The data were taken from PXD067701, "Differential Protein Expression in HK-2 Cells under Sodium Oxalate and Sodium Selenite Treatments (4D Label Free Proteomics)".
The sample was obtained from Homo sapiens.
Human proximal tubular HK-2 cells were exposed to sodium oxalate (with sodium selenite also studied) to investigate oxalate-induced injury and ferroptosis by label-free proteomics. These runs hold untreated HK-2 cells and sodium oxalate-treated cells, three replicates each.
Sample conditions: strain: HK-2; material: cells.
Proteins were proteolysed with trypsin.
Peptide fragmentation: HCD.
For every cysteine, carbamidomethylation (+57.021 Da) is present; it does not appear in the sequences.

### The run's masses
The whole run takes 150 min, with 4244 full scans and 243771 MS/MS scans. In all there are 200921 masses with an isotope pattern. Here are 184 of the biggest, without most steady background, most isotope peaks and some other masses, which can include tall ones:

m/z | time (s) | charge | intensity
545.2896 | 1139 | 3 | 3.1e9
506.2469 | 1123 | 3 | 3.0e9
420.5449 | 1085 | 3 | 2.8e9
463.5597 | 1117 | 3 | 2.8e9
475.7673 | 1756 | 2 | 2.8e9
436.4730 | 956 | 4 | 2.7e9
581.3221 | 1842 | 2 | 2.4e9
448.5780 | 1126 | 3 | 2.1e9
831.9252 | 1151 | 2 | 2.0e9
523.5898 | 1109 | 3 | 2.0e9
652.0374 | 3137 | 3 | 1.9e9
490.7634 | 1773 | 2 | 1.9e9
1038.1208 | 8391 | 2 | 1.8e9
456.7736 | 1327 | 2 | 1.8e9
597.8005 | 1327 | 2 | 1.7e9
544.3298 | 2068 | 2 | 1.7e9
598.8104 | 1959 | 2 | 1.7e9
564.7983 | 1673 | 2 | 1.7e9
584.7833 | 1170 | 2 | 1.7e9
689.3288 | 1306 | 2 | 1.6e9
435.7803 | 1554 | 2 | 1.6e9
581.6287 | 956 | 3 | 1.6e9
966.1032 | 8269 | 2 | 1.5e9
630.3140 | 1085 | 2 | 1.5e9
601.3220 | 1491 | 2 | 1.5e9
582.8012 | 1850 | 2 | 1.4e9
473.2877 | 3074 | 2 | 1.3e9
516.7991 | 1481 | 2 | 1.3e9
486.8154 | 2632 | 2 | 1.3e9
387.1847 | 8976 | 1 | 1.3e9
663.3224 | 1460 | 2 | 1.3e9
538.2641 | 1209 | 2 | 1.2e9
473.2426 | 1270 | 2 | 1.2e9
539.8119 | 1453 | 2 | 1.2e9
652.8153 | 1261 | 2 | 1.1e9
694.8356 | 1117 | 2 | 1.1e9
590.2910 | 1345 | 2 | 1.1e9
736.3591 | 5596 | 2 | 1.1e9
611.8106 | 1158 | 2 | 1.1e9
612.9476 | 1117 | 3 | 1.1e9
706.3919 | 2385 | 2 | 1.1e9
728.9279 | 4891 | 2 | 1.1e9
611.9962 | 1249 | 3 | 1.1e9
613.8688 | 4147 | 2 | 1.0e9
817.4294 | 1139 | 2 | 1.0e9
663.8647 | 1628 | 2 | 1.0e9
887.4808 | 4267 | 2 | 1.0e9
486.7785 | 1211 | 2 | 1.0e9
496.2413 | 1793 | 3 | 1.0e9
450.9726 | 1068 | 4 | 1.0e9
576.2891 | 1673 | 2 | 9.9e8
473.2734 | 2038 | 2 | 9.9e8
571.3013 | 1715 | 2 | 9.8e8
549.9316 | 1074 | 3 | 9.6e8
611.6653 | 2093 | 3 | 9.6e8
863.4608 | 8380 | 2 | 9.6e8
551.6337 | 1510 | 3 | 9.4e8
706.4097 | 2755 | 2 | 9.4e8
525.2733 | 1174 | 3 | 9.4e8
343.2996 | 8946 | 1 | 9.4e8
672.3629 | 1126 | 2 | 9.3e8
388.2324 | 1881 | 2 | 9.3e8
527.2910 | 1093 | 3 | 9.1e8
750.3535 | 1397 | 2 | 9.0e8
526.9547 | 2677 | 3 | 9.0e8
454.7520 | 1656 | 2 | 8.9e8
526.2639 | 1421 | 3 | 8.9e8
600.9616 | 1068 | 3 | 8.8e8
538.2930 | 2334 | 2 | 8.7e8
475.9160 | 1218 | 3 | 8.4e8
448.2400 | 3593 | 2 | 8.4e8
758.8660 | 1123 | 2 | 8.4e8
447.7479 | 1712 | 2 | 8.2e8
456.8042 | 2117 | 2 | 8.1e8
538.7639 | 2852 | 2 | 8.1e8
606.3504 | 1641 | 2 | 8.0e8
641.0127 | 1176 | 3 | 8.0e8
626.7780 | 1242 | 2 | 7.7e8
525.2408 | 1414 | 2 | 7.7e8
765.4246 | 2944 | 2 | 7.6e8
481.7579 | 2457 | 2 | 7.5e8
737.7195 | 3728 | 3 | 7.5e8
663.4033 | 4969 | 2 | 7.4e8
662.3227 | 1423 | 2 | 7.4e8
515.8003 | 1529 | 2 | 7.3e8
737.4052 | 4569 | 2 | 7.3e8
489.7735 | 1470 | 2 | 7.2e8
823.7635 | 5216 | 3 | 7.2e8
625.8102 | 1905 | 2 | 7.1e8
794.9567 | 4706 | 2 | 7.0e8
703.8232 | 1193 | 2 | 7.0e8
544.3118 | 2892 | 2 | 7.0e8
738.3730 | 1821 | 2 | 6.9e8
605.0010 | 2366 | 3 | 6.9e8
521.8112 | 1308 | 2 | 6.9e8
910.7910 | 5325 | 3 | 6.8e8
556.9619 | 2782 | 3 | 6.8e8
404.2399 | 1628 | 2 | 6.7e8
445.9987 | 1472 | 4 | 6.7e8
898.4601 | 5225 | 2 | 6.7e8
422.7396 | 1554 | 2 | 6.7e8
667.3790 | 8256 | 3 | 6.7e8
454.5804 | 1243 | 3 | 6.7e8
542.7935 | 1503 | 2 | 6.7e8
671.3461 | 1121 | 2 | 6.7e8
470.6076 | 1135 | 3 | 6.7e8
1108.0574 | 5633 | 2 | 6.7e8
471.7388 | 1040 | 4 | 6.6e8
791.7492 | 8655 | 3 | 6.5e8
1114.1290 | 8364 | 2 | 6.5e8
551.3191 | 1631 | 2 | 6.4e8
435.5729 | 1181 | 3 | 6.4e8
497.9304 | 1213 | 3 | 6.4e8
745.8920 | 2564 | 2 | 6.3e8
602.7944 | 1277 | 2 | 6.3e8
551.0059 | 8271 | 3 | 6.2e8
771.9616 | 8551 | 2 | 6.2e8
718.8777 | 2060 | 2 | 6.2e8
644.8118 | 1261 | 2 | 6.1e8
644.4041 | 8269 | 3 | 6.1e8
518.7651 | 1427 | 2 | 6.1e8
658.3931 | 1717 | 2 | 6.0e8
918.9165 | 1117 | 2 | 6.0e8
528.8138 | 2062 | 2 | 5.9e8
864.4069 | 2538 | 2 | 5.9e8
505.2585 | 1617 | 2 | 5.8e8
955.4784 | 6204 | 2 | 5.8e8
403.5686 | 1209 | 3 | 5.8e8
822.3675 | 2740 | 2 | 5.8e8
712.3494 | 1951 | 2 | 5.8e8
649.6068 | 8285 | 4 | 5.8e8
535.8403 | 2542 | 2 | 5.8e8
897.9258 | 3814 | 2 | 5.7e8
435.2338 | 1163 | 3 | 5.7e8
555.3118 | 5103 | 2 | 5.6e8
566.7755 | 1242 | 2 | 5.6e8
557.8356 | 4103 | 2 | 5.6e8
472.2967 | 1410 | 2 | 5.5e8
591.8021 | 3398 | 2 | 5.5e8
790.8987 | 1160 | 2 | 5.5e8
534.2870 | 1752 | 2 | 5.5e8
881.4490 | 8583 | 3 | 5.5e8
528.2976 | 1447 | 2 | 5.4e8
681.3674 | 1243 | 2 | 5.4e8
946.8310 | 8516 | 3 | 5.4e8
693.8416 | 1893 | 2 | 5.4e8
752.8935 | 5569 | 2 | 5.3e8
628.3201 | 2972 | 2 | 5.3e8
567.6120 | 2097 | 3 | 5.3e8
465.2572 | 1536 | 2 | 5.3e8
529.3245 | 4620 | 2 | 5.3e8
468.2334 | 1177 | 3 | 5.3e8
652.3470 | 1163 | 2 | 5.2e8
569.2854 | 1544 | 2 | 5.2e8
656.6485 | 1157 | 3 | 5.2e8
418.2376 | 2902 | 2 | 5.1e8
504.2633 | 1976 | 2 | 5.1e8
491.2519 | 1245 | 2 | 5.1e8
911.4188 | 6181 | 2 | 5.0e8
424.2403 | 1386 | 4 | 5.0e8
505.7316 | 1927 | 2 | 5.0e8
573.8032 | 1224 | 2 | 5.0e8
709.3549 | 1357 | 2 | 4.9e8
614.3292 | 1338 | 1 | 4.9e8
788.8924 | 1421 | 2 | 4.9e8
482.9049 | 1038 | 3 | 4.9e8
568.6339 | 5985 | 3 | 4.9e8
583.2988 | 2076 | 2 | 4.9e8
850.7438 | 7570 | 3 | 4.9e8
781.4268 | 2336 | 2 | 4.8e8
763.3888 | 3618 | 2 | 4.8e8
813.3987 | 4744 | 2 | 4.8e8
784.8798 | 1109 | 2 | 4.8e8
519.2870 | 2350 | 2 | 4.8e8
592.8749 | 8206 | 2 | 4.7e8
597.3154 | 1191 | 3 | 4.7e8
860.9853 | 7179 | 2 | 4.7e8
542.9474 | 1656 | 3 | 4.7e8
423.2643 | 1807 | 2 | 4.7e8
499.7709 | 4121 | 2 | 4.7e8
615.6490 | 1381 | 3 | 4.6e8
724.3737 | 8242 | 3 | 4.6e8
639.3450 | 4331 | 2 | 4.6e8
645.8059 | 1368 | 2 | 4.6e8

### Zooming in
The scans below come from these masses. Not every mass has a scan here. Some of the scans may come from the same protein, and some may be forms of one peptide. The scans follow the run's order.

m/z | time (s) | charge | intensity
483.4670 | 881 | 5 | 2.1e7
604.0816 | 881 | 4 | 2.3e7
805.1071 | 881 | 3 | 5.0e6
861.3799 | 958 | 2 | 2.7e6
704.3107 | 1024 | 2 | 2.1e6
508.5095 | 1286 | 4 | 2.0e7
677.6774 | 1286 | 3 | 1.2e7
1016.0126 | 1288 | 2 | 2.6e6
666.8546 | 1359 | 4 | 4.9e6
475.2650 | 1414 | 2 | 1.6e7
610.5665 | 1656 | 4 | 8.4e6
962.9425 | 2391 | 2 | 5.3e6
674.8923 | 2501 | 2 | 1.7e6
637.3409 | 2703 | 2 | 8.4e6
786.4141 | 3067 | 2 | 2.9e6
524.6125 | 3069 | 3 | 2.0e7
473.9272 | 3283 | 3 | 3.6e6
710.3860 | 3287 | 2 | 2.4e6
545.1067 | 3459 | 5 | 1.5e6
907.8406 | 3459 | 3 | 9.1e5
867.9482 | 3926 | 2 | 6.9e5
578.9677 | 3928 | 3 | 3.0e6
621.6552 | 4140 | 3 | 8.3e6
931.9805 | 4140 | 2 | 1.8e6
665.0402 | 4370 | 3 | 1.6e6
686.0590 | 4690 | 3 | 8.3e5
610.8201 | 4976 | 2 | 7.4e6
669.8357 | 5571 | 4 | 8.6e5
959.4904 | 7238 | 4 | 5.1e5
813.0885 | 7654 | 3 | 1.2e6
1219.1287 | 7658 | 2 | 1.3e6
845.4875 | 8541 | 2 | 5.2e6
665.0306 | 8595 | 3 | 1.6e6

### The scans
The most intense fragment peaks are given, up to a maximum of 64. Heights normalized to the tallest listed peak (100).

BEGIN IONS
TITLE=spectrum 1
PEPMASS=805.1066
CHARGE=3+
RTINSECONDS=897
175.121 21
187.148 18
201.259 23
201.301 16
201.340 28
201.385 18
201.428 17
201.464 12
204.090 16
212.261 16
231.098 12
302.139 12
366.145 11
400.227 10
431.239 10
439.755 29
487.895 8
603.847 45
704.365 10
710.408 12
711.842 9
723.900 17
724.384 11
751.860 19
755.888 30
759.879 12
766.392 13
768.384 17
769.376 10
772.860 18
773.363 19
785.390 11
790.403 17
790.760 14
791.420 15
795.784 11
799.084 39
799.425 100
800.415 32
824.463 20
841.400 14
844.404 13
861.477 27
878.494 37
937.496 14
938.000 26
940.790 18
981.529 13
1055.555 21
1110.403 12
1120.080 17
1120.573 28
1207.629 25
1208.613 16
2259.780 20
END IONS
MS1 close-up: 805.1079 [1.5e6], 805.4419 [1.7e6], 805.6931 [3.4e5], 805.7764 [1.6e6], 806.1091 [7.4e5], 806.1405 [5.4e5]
Identified fragments:
175.121: y1 +R
400.227: y3 +PQ
878.494: y7
439.755: y7++
603.847: y10++ +SQI
824.463: y14++
937.496: y16++ +PE
766.392: b7
981.529: b9 +SK
1207.629: b11 +PE
711.842: b13++ +SQ
768.384: b14++ +I
1120.080: b20++
861.477: y7-NH3
431.239: y7-NH3++
1055.555: y18-NH3++
759.879: b14-NH3++
799.084: precursor-H2O+++
799.425: precursor-NH3+++
938.000: y16++ 13C
1120.573: b20++ 13C
Best match: ASQPRPESKPESQIPPQRPQR (highly likely, 90%)
From: Ras GTPase-activating protein-binding protein 1 (G3BP1, Q13283)

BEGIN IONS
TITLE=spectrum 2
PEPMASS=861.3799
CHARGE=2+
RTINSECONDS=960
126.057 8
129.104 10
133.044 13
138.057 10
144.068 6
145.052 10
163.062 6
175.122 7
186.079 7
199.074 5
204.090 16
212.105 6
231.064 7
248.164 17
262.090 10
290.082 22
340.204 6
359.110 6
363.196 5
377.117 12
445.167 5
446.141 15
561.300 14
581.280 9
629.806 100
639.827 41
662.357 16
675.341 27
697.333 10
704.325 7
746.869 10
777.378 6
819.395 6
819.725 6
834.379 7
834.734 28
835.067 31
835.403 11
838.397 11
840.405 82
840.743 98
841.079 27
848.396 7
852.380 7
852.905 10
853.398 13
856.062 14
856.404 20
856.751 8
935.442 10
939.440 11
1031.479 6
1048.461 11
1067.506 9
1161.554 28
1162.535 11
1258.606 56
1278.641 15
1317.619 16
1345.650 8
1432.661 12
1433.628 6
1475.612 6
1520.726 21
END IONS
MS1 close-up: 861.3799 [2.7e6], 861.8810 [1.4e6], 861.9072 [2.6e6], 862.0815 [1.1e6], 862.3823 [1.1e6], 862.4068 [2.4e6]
Identified fragments:
175.122: y1 +R
363.196: y3 +ST
561.300: y5 +PT
662.357: y6 +T
777.378: y7 +D
848.396: y8 +A
935.442: y9 +S
1161.554: y11 +PE
581.280: y11++
1258.606: y12 +P
629.806: y12++
1345.650: y13 +S
1432.661: y14 +S
290.082: b2 +CE
377.117: b3 +S
359.110: b3-H2O
446.141: b4-H2O
133.044: a1
262.090: a2
852.380: precursor-H2O++
Best match: CESSPPESADTPTSTR (almost certain, 99%)
From: Proliferation marker protein Ki-67 (MKI67, P46013)

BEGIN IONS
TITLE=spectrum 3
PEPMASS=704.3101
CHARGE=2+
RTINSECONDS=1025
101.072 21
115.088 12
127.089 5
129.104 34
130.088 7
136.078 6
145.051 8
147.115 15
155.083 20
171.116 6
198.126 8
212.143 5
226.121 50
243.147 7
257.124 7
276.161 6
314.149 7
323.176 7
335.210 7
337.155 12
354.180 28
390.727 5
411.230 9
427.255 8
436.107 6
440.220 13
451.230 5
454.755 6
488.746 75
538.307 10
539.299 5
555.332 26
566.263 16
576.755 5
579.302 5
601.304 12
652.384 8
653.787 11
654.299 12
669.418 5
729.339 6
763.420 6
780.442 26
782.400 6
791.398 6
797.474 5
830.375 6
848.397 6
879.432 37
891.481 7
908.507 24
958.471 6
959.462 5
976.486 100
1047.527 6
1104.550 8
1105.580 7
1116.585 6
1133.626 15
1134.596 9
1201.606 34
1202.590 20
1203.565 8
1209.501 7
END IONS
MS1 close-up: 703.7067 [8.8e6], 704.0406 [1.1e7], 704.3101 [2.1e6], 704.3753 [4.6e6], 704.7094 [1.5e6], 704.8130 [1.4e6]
Identified fragments:
147.115: y1 +K
276.161: y2 +E
576.755: y10++
1209.501: y11 +G
653.787: y12++ +P
440.220: b5
129.104: y1-H2O
130.088: y1-NH3
171.116: a2
Best match: TPGPSEESMTDEK (more likely than not, 75%)
From: Proliferation marker protein Ki-67 (MKI67, P46013), if the peptide is right

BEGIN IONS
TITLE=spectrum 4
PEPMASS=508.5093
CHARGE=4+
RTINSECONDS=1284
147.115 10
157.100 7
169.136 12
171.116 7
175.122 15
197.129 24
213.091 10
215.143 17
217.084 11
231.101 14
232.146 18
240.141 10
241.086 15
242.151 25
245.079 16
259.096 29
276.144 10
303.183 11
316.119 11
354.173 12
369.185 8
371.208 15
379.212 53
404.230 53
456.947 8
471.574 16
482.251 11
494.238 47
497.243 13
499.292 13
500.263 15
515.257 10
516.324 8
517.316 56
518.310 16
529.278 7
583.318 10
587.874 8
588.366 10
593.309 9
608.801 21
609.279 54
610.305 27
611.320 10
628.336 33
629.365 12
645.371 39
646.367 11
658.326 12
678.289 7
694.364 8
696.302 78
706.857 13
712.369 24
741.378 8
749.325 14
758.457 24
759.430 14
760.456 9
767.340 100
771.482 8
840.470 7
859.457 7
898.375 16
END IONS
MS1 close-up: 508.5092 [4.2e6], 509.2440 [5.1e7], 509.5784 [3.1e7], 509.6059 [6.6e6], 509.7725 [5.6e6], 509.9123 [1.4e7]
Identified fragments:
147.115: y1 +K
712.369: y6
840.470: y7 +K
608.801: y10++ +CTD
658.326: y11++ +V
706.857: y12++ +P
471.574: y12+++
497.243: y4-NH3
694.364: y6-H2O
500.263: b4-H2O
215.143: a2
Best match: ELFQTPVCTDKPTTHEK (highly likely, 90%)
From: Proliferation marker protein Ki-67 (MKI67, P46013)
Likely interfering peptide: EKEQLMASDDFGR/3 at m/z 509.24, with y1 175.122, y2 232.146, y3 379.212, b4 515.257, b5 628.336, y6 696.302, y7 767.340

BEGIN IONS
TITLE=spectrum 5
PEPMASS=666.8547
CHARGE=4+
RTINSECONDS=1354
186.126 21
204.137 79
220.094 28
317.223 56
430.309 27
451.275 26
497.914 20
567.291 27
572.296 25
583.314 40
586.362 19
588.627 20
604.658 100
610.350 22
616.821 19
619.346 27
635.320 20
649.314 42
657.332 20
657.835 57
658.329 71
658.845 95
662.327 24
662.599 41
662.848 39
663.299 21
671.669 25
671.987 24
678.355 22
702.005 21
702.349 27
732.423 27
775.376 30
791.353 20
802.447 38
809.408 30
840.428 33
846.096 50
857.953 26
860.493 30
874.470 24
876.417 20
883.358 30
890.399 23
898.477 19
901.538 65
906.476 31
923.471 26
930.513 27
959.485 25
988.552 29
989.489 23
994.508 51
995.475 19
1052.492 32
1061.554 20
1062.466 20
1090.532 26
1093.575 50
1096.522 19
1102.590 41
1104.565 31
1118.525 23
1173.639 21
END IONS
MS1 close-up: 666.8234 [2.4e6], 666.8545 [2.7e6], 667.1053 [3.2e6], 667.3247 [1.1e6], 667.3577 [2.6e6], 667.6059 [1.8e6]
Identified fragments:
204.137: y2 +GK
317.223: y3 +I
430.309: y4 +I
901.538: y8
988.552: y9 +S
1102.590: y10 +N
1173.639: y11 +A
959.485: y18++
846.096: y24+++
610.350: b6
497.914: b14+++
588.627: b17+++ +ANS
186.126: y2-H2O
1052.492: b20-H2O++
662.599: precursor-NH3++++
662.848: precursor-NH3++++ 13C
Best match: KPVGEVHSQFSTGHANSPCTIIIGK (highly likely, 90%)
From: Proliferation marker protein Ki-67 (MKI67, P46013)

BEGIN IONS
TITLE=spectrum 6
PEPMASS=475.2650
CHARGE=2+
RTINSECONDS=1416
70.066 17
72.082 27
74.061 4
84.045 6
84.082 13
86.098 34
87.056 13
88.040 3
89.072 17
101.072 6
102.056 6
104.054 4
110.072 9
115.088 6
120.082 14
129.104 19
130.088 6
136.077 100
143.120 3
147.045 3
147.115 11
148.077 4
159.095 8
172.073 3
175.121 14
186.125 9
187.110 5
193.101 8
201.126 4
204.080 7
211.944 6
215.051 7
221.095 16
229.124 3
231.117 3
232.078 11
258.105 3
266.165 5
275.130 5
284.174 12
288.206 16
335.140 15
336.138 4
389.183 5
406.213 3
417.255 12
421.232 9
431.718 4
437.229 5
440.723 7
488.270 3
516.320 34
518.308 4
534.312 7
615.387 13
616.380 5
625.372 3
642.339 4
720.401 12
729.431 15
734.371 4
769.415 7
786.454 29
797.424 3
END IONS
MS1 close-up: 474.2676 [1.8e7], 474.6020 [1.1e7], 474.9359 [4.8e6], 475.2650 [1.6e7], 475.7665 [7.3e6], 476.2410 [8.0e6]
Identified fragments:
175.121: y1 +R
288.206: y2 +L
417.255: y3 +E
516.320: y4 +V
615.387: y5 +V
729.431: y6 +N
786.454: y7 +G
221.095: b2 +YG
335.140: b3 +N
193.101: a2
172.073: internal GN
72.082: imm V
84.045: imm E-H2O
86.098: imm L/I
87.056: imm N
102.056: imm E
136.077: imm Y
Best match: YGNVVELR (almost certain, 99%)
From: Ras GTPase-activating protein-binding protein 1 (G3BP1, Q13283)

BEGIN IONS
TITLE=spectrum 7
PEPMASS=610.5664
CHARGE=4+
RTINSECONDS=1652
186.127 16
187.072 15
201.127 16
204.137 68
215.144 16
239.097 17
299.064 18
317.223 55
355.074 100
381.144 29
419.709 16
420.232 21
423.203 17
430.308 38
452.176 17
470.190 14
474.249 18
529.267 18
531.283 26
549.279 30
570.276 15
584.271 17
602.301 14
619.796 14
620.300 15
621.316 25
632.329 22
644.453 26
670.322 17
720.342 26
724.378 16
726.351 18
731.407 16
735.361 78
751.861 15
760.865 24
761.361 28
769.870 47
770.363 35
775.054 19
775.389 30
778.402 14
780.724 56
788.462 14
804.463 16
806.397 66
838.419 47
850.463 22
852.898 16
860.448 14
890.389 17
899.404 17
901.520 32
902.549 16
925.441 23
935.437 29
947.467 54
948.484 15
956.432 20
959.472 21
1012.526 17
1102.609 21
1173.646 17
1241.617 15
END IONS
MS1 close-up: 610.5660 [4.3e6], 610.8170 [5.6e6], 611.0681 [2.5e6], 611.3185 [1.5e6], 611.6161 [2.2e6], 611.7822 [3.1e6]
Against scan 5, the neutral mass is about 225.15 Da lighter. The peaks in common include scan 5's y2, y3, y4, y8, y10, y11 and y18++.
Identified fragments:
204.137: y2 +GK
317.223: y3 +I
430.308: y4 +I
644.453: y6 +TI
804.463: y7 +C
901.520: y8 +P
1102.609: y10 +NS
1173.646: y11 +A
778.402: y15++
959.472: y18++ +SQF
780.724: y22+++
726.351: b14++
769.870: b15++ +S
186.127: y2-H2O
720.342: b7-NH3
760.865: b15-H2O++
761.361: b15-NH3++
423.203: internal GEVH
Best match: VGEVHSQFSTGHANSPCTIIIGK (highly likely, 90%)
From: Proliferation marker protein Ki-67 (MKI67, P46013)

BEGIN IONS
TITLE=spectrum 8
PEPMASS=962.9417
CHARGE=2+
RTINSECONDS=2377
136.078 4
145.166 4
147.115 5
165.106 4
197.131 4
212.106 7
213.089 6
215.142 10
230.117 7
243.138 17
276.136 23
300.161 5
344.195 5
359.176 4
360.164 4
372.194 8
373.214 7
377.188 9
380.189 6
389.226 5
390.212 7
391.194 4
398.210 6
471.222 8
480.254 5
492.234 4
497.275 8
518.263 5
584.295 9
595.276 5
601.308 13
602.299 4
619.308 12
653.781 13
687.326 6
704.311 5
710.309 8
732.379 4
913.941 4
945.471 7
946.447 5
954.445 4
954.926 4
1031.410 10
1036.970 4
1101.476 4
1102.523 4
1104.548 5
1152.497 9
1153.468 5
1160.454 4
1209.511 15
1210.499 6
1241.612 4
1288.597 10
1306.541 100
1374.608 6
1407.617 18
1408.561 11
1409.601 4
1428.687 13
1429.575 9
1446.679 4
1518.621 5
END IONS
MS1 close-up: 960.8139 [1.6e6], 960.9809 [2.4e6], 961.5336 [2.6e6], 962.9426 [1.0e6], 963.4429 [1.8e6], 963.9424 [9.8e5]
Identified fragments:
147.115: y1 +K
391.194: y3 +DE
492.234: y4 +T
710.309: y6 +SM
1152.497: y10
1209.511: y11 +G
1306.541: y12 +P
653.781: y12++
1407.617: y13 +T
704.311: y13++
243.138: b2 +EL
390.212: b3 +F
518.263: b4 +Q
619.308: b5 +T
1518.621: y14-NH3
372.194: b3-H2O
601.308: b5-H2O
602.299: b5-NH3
215.142: a2
212.106: internal QT-H2O
230.117: internal QT
276.136: internal FQ
359.176: internal FQT-H2O
377.188: internal FQT
Best match: ELFQTPGPSEESMTDEK (highly likely, 90%)
From: Proliferation marker protein Ki-67 (MKI67, P46013)

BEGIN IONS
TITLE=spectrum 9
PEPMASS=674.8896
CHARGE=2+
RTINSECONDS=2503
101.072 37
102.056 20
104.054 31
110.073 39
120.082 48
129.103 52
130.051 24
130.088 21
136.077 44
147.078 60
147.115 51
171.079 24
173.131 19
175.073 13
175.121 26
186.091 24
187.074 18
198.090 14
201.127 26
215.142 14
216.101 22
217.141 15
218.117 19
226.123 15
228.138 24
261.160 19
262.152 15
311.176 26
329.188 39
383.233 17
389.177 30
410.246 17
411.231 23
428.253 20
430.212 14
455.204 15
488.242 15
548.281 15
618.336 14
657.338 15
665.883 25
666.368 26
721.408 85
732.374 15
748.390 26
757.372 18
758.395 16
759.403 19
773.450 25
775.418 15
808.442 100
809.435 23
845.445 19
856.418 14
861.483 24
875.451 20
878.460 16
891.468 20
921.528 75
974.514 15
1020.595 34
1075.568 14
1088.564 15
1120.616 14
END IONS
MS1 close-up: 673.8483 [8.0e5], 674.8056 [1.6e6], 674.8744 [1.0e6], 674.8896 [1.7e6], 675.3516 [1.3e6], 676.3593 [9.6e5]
Identified fragments:
175.121: y1 +R
721.408: y7
808.442: y8 +S
921.528: y9 +I
1020.595: y10 +V
216.101: b2 +QS
329.188: b3 +L
428.253: b4 +V
198.090: b2-H2O
311.176: b3-H2O
410.246: b4-H2O
411.231: b4-NH3
101.072: a1
665.883: precursor-H2O++
Best match: QSLVISPPAPSPR (almost certain, 99%)
From: Proliferation marker protein Ki-67 (MKI67, P46013)

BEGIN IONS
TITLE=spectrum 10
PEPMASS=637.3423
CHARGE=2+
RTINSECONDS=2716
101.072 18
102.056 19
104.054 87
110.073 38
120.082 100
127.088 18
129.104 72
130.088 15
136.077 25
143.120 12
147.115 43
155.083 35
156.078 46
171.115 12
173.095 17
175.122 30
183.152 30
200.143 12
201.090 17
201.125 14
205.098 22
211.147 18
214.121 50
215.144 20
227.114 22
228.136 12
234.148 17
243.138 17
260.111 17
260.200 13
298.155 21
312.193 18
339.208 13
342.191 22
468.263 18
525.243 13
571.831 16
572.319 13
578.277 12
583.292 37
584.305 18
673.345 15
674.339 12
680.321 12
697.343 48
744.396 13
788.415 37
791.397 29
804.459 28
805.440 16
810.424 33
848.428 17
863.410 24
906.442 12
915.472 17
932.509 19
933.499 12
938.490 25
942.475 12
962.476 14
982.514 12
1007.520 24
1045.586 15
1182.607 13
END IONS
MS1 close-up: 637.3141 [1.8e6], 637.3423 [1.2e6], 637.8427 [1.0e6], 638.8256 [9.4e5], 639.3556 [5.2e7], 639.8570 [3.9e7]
Identified fragments: no assignments
Best match: no reliable match

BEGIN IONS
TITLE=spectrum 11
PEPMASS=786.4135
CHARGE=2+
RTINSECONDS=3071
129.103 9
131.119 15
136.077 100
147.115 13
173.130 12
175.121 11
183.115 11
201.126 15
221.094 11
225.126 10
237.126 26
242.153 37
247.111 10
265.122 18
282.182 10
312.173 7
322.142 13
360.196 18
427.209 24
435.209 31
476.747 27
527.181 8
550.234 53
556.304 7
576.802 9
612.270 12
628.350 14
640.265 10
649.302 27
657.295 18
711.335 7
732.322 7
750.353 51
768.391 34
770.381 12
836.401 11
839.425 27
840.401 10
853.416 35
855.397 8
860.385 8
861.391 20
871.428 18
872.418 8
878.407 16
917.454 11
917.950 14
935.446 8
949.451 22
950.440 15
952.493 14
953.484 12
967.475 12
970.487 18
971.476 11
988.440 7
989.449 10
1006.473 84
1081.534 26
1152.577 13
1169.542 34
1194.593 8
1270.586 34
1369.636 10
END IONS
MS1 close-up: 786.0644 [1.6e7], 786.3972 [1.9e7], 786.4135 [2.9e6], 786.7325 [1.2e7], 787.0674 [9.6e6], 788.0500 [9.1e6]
Identified fragments:
175.121: y1 +R
312.173: y2 +H
556.304: y4 +ML
768.391: y6 +PD
839.425: y7 +A
967.475: y8 +Q
1081.534: y9 +N
1194.593: y10 +L
265.122: b2 +YT
949.451: y8-H2O
950.440: y8-NH3
247.111: b2-H2O
360.196: b3-H2O
237.126: a2
136.077: imm Y
Best match: YTLLNQAPDMLHR (almost certain, 99%)
From: Ras GTPase-activating protein-binding protein 1 (G3BP1, Q13283)

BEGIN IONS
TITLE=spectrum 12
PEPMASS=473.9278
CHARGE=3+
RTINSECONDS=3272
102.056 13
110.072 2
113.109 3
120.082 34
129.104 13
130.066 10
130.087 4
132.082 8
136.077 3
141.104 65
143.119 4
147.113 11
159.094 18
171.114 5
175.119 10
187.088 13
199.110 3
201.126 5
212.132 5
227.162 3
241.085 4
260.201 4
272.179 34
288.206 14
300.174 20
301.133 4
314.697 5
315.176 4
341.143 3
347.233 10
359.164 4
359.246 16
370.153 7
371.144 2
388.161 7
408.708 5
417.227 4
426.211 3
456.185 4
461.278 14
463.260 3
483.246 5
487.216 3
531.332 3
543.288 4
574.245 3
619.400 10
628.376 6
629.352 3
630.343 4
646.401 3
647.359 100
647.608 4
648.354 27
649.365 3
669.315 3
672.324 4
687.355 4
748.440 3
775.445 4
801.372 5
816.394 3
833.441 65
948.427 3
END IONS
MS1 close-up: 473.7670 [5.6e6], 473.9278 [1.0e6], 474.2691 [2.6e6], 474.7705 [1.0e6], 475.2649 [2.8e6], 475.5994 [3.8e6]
Identified fragments:
175.119: y1 +R
288.206: y2 +L
359.246: y3 +A
619.400: y5 +FL
748.440: y6 +E
543.288: b5
672.324: b6 +E
801.372: b7 +E
948.427: b8 +F
199.110: b4-NH3++
102.056: imm E
120.082: imm F
Best match: KADVEEEFLALR (almost certain, 99%)
From: Proliferation marker protein Ki-67 (MKI67, P46013)

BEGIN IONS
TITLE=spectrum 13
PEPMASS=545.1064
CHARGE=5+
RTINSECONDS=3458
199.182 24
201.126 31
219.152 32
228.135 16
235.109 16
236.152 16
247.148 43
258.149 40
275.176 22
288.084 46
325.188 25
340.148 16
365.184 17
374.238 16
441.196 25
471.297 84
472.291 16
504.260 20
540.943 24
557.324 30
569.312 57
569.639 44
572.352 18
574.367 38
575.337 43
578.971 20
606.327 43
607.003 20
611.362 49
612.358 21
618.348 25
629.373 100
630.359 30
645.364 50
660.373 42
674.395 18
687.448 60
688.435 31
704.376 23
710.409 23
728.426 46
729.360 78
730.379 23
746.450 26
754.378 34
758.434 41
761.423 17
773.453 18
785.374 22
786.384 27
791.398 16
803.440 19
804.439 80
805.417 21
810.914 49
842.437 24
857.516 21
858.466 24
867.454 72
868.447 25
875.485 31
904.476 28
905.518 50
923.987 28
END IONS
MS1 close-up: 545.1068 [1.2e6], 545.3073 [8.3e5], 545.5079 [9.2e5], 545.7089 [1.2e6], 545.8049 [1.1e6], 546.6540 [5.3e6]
Identified fragments:
275.176: y2 +QK
374.238: y3 +V
471.297: y4 +P
236.152: y4++
572.352: y5 +T
629.373: y6 +G
728.426: y7 +V
875.485: y8 +F
858.466: y15++
340.148: b3 +AMH
441.196: b4 +T
754.378: b14++
810.914: b15++ +I
540.943: b15+++
867.454: b16++ +I
923.987: b17++ +I
258.149: y2-NH3
611.362: y6-H2O
710.409: y7-H2O
325.188: internal PVQ
Best match: AMHTPKPSVGEEKDIIIFVGTPVQK (almost certain, 99%)
From: Proliferation marker protein Ki-67 (MKI67, P46013)

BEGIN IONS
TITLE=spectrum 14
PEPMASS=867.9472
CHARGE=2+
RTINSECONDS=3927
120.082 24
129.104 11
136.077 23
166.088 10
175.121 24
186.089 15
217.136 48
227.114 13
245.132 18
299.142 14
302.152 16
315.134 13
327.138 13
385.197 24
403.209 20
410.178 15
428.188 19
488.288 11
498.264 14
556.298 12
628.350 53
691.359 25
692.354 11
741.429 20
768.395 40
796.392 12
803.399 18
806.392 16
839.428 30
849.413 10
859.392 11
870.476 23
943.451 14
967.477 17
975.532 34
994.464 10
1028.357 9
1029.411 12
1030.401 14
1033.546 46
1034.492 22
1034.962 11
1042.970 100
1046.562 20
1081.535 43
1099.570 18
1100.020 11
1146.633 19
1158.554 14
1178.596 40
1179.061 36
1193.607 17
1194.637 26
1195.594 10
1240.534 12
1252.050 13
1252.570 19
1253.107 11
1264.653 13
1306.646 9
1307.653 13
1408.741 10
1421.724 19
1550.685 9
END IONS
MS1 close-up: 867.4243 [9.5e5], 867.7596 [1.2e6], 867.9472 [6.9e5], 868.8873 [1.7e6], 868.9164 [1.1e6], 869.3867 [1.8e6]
Relative to scan 11, the neutral mass is about 163.07 Da heavier. Shared peaks include that scan's y1, y4, y7 and y9. Shifted by that mass: scan 11's b2 to 428.188 (b3 here).
Identified fragments:
175.121: y1 +R
556.298: y4 +MLH
839.428: y7 +APD
1081.535: y9 +NQ
1194.637: y10 +L
1408.741: y12 +TL
327.138: b2 +YY
428.188: b3 +T
768.395: b6 +LLN
967.477: b8 +QA
410.178: b3-H2O
299.142: a2
136.077: imm Y
Best match: YYTLLNQAPDMLHR (almost certain, 99%)
From: Ras GTPase-activating protein-binding protein 1 (G3BP1, Q13283)

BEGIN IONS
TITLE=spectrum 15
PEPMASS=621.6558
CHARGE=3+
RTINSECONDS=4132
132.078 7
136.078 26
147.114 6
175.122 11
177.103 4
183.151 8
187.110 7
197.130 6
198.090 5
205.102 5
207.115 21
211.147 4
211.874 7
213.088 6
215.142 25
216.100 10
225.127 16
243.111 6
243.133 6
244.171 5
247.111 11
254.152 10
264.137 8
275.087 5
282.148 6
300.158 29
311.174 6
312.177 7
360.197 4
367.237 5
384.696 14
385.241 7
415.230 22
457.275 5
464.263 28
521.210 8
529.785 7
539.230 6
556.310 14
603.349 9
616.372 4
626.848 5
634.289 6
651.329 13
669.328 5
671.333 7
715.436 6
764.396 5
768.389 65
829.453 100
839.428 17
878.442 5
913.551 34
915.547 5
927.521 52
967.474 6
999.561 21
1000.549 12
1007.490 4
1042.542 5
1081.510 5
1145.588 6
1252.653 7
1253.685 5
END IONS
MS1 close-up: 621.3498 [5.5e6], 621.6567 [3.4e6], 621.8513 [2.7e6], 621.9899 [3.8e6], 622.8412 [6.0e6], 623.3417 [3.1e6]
Against scan 14, this peptide measures about 128.07 Da heavier. Recurring here: that scan's y1, y4 and y7.
Identified fragments:
175.122: y1 +R
312.177: y2 +H
556.310: y4 +ML
671.333: y5 +D
768.389: y6 +P
384.696: y6++
839.428: y7 +A
967.474: y8 +Q
1081.510: y9 +N
669.328: b5
651.329: b5-H2O
764.396: b6-H2O
878.442: b7-H2O
1007.490: b8-NH3
264.137: a2
136.078: imm Y
Best match: QYYTLLNQAPDMLHR (almost certain, 99%)
From: Ras GTPase-activating protein-binding protein 1 (G3BP1, Q13283)

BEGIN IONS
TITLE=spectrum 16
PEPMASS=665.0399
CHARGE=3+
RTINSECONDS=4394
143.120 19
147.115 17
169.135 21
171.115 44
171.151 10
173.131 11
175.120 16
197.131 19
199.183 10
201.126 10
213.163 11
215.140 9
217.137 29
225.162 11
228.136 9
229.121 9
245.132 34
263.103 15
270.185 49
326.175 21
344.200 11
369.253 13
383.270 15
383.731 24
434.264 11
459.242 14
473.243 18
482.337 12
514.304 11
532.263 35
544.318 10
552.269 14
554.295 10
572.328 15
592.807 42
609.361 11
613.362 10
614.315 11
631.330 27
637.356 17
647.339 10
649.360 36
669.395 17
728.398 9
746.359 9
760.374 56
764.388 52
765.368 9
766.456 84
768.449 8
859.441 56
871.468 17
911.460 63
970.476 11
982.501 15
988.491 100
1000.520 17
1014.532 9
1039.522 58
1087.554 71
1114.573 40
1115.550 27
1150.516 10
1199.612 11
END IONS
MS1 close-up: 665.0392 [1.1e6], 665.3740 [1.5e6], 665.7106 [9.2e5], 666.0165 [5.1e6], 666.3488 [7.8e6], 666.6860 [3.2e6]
Identified fragments:
147.115: y1 +K
669.395: y6
766.456: y7 +P
383.731: y7++
609.361: b5
871.468: b7 +FD
1000.520: b8 +E
1114.573: b9 +N
614.315: b10++ +L
175.120: b3-H2O++
982.501: b8-H2O
Best match: LRPELFDENLPPNTPLK (more likely than not, 70%)
From: Proliferation marker protein Ki-67 (MKI67, P46013), if the peptide is right

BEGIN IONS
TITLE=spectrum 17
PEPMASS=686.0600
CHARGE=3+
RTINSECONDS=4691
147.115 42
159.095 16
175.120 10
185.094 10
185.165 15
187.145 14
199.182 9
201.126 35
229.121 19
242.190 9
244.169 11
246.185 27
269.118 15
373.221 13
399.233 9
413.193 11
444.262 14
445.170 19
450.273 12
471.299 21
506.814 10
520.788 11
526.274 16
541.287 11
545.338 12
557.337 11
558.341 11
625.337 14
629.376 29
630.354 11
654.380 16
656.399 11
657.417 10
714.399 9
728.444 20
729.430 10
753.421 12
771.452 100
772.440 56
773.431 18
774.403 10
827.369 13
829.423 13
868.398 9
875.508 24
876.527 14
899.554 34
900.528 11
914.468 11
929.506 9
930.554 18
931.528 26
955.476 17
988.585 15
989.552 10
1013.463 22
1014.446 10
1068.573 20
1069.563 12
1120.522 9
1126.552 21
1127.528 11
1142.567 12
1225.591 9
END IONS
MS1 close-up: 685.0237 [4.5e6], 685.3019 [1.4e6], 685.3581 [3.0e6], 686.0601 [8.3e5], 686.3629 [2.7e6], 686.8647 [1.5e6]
Identified fragments:
147.115: y1 +K
471.299: y4 +PVQ
629.376: y6 +GT
728.444: y7 +V
875.508: y8 +F
988.585: y9 +I
185.094: b2 +PS
955.476: b9
1068.573: b10 +I
714.399: b13++ +IFV
656.399: y12-H2O++
413.193: b8-NH3++
526.274: b10-NH3++
Best match: PSVGEEKDIIIFVGTPVQK (almost certain, 98%)
From: Proliferation marker protein Ki-67 (MKI67, P46013)

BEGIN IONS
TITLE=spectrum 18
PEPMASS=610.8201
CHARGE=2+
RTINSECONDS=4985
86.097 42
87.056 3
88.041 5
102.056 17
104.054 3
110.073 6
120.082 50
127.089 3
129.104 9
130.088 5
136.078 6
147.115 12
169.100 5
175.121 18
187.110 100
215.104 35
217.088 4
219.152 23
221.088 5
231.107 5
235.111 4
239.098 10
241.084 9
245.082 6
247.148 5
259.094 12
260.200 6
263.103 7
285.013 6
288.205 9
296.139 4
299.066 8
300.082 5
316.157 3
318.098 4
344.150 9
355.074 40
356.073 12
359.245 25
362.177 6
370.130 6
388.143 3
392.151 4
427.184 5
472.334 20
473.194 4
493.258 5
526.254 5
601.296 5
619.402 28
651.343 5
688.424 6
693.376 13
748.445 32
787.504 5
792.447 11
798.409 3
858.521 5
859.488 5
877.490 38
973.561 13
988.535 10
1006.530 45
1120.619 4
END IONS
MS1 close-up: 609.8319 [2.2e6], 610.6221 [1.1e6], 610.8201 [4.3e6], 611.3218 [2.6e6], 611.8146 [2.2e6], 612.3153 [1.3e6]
Relative to scan 12, the neutral mass is about 199.14 Da lighter. The peaks in common include scan 12's y1, y2, y3, y5 and y6. Moved by the same mass: scan 12's b5 to 344.150 (b3 here), b6 to 473.194 (b4 here).
Identified fragments:
175.121: y1 +R
288.205: y2 +L
359.245: y3 +A
472.334: y4 +L
619.402: y5 +F
748.445: y6 +E
877.490: y7 +E
1006.530: y8 +E
215.104: b2 +DV
344.150: b3 +E
473.194: b4 +E
88.041: a1
187.110: a2
316.157: a3
241.084: internal EE-H2O
259.094: internal EE
86.097: imm L/I
102.056: imm E
120.082: imm F
Best match: DVEEEFLALR (almost certain, 99%)
From: Proliferation marker protein Ki-67 (MKI67, P46013)

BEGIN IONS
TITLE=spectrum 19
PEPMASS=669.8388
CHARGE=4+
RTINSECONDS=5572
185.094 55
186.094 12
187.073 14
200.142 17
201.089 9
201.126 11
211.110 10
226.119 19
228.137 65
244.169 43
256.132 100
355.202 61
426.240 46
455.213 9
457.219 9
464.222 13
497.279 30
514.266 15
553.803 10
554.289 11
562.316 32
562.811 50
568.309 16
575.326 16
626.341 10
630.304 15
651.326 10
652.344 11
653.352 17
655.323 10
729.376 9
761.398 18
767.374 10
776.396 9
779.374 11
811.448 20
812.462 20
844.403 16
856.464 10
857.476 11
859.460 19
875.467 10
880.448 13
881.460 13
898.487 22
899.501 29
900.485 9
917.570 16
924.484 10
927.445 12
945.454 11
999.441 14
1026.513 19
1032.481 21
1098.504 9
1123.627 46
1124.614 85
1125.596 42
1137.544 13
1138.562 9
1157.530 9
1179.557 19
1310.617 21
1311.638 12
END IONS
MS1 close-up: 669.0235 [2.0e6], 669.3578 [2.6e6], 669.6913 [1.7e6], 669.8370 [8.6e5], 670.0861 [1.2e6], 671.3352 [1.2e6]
Identified fragments:
630.304: y5
729.376: y6 +V
844.403: y7 +D
945.454: y8 +T
1032.481: y9 +S
1179.557: y10 +F
1310.617: y11 +M
779.374: y20+++
228.137: b2 +LN
927.445: y8-H2O
464.222: y8-H2O++
211.110: b2-NH3
200.142: a2
Best match: LNLPESTHVEFVMFSTDVSHCVK (highly likely, 90%)
From: Schlafen family member 5 (SLFN5, Q08AF3)

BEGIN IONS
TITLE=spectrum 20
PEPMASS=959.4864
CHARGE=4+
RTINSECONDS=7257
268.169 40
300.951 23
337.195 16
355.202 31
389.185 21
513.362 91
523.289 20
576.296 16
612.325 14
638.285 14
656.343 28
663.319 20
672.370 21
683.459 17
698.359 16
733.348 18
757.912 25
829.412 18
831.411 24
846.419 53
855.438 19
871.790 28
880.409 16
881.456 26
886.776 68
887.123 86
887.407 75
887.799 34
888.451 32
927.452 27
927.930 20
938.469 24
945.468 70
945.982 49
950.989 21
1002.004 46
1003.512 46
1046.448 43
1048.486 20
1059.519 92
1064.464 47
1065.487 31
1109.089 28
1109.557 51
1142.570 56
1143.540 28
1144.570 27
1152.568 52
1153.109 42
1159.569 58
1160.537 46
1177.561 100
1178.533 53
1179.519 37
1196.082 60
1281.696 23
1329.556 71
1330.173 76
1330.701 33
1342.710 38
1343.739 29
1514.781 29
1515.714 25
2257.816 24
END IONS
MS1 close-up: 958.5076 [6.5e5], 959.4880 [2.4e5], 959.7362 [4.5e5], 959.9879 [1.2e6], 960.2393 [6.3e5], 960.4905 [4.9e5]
Identified fragments:
683.459: y6
1342.710: y12
1514.781: y14 +GD
831.411: y15++ +F
888.451: y16++ +N
945.468: y17++ +N
1002.004: y18++ +I
1059.519: y19++ +D
1152.568: y21++ +SV
1196.082: y22++ +S
886.776: y25+++ +PGL
1064.464: b11
355.202: b4-H2O
1046.448: b11-H2O
Best match: LGTTAGQMCSGLPGLSSVDINNFGDSINESEGIPLKR (highly likely, 90%)
From: Proliferation marker protein Ki-67 (MKI67, P46013)

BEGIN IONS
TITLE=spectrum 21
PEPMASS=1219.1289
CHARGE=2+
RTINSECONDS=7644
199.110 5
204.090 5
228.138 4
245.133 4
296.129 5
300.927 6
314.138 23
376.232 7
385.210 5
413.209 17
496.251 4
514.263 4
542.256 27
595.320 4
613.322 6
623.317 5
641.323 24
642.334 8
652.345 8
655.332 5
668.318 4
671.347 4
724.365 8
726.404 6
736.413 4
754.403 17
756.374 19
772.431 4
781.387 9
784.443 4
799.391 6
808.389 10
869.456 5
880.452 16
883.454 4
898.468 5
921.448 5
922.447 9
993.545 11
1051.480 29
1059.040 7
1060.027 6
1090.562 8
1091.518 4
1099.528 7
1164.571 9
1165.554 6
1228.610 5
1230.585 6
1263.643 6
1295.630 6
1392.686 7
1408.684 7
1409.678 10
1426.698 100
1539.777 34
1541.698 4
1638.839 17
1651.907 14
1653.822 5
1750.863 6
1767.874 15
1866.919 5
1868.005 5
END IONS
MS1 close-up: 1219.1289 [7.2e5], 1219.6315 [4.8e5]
Identified fragments:
376.232: y3 +PFL
756.374: y6 +HNE
869.456: y7 +I
1099.528: y9 +TE
1228.610: y10 +E
1426.698: y12 +PT
1539.777: y13 +L
1638.839: y14 +V
1767.874: y15 +E
1866.919: y16 +V
1090.562: y19++ +PTD
799.391: b8
898.468: b9 +V
1408.684: y12-H2O
1409.678: y12-NH3
1750.863: y15-NH3
652.345: b7-H2O
781.387: b8-H2O
880.452: b9-H2O
993.545: b10-H2O
199.110: internal PT
314.138: internal PTD
Best match: GSIPTDVEVLPTETEIHNEPFL (highly likely, 90%)
From: Proliferation marker protein Ki-67 (MKI67, P46013)

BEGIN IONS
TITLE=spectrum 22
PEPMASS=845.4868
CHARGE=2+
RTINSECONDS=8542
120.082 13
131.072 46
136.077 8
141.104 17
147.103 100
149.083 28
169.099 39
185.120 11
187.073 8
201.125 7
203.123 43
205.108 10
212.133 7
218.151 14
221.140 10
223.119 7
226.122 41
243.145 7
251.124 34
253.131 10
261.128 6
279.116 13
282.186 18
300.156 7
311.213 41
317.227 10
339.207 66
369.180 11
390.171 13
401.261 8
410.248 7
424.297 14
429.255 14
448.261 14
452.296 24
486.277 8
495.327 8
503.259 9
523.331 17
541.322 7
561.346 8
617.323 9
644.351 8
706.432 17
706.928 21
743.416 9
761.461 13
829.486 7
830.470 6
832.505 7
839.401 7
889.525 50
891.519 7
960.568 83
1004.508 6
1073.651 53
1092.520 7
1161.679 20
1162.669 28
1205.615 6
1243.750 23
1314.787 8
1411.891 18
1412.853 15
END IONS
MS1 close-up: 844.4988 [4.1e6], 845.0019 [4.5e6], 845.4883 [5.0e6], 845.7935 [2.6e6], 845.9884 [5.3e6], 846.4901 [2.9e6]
Identified fragments:
218.151: y2 +AK
317.227: y3 +V
448.261: y4 +M
561.346: y5 +L
761.461: y7 +SL
832.505: y8 +A
889.525: y9 +G
960.568: y10 +A
1073.651: y11 +I
1243.750: y13 +GL
1314.787: y14 +A
706.432: y15++ +P
279.116: b2 +FM
617.323: b6
201.125: y2-NH3
251.124: a2
226.122: internal PAG
339.207: internal PAGL
523.331: internal PAGLIA
120.082: imm F
706.928: y15++ 13C
Best match: FMPAGLIAGASLLMVAK (almost certain, 99%)
From: Transmembrane protein 14C (TMEM14C, Q9P0S9)

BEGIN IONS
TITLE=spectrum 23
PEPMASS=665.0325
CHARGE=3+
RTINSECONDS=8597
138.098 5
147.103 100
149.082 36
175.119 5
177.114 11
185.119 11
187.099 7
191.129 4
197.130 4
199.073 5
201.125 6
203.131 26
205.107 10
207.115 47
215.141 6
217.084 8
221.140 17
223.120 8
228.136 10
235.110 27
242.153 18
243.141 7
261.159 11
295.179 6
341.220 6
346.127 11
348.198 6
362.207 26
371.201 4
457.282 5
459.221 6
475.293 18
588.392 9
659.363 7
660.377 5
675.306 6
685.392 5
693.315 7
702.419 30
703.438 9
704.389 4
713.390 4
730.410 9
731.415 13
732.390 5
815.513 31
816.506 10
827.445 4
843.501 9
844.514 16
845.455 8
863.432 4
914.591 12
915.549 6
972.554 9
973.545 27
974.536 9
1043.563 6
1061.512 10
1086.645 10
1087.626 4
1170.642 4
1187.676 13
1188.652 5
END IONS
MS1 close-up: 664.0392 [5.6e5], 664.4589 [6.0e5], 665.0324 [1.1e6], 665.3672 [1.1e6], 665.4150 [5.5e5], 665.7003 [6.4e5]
Identified fragments:
261.159: y2 +NK
362.207: y3 +T
475.293: y4 +L
702.419: y6 +NL
815.513: y7 +L
914.591: y8 +V
1187.676: y11 +GSE
235.110: b2 +SF
348.198: b3 +L
693.315: b6 +SEE
863.432: b8 +LG
457.282: y4-H2O
685.392: y6-NH3
1170.642: y11-NH3
675.306: b6-H2O
207.115: a2
659.363: precursor-NH3+++
341.220: internal LNL
346.127: internal SEE
Best match: SFLSEELGSEVLNLLTNK (almost certain, 99%)
From: Schlafen family member 5 (SLFN5, Q08AF3)

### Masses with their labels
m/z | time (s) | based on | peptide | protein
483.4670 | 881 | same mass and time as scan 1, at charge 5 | ASQPRPESKPESQIPPQRPQR | G3BP1
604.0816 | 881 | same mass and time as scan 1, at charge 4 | ASQPRPESKPESQIPPQRPQR | G3BP1
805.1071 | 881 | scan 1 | ASQPRPESKPESQIPPQRPQR | G3BP1
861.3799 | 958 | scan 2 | CESSPPESADTPTSTR | MKI67
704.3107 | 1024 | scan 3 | TPGPSEESMTDEK (uncertain) | MKI67, if the peptide is right
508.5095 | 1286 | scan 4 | ELFQTPVCTDKPTTHEK | MKI67
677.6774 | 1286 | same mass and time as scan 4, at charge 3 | ELFQTPVCTDKPTTHEK | MKI67
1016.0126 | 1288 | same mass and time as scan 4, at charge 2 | ELFQTPVCTDKPTTHEK | MKI67
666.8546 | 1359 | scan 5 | KPVGEVHSQFSTGHANSPCTIIIGK | MKI67
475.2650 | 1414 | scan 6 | YGNVVELR | G3BP1
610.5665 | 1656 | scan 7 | VGEVHSQFSTGHANSPCTIIIGK | MKI67
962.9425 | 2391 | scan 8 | ELFQTPGPSEESMTDEK | MKI67
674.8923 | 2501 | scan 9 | QSLVISPPAPSPR | MKI67
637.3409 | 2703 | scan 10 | unknown | -
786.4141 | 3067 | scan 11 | YTLLNQAPDMLHR | G3BP1
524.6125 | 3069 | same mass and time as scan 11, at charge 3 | YTLLNQAPDMLHR | G3BP1
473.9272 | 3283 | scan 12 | KADVEEEFLALR | MKI67
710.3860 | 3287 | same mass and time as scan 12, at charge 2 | KADVEEEFLALR | MKI67
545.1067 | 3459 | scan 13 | AMHTPKPSVGEEKDIIIFVGTPVQK | MKI67
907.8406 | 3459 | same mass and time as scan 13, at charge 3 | AMHTPKPSVGEEKDIIIFVGTPVQK | MKI67
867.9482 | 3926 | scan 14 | YYTLLNQAPDMLHR | G3BP1
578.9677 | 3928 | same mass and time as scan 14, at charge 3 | YYTLLNQAPDMLHR | G3BP1
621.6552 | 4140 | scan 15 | QYYTLLNQAPDMLHR | G3BP1
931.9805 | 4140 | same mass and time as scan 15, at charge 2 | QYYTLLNQAPDMLHR | G3BP1
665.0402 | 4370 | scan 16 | LRPELFDENLPPNTPLK (uncertain) | MKI67, if the peptide is right
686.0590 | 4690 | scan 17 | PSVGEEKDIIIFVGTPVQK | MKI67
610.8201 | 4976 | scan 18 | DVEEEFLALR | MKI67
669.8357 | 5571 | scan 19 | LNLPESTHVEFVMFSTDVSHCVK | SLFN5
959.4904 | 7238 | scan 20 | LGTTAGQMCSGLPGLSSVDINNFGDSINESEGIPLKR | MKI67
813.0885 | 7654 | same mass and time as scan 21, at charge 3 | GSIPTDVEVLPTETEIHNEPFL | MKI67
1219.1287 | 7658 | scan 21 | GSIPTDVEVLPTETEIHNEPFL | MKI67
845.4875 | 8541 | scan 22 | FMPAGLIAGASLLMVAK | TMEM14C
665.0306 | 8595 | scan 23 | SFLSEELGSEVLNLLTNK | SLFN5

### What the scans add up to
- Scans 1, 6, 11, 14 and 15: 5 peptides of Ras GTPase-activating protein-binding protein 1 (G3BP1, Q13283). These scans cover residues 18-32, 279-299 and 363-370 of its 466 residues.
- Scans 2, 4, 5, 7, 8, 9, 12, 13, 17, 18, 20 and 21: 12 peptides of Proliferation marker protein Ki-67 (MKI67, P46013). These scans cover residues 424-445, 467-503, 574-586, 697-721, 1107-1123, 1153-1164, 1295-1319, 1373-1388 and 1472-1488 of its 3256 residues. Scans 3 and 16 may belong here too.
- Scans 19 and 23: 2 peptides of Schlafen family member 5 (SLFN5, Q08AF3). These scans cover residues 187-209 and 542-559 of its 891 residues.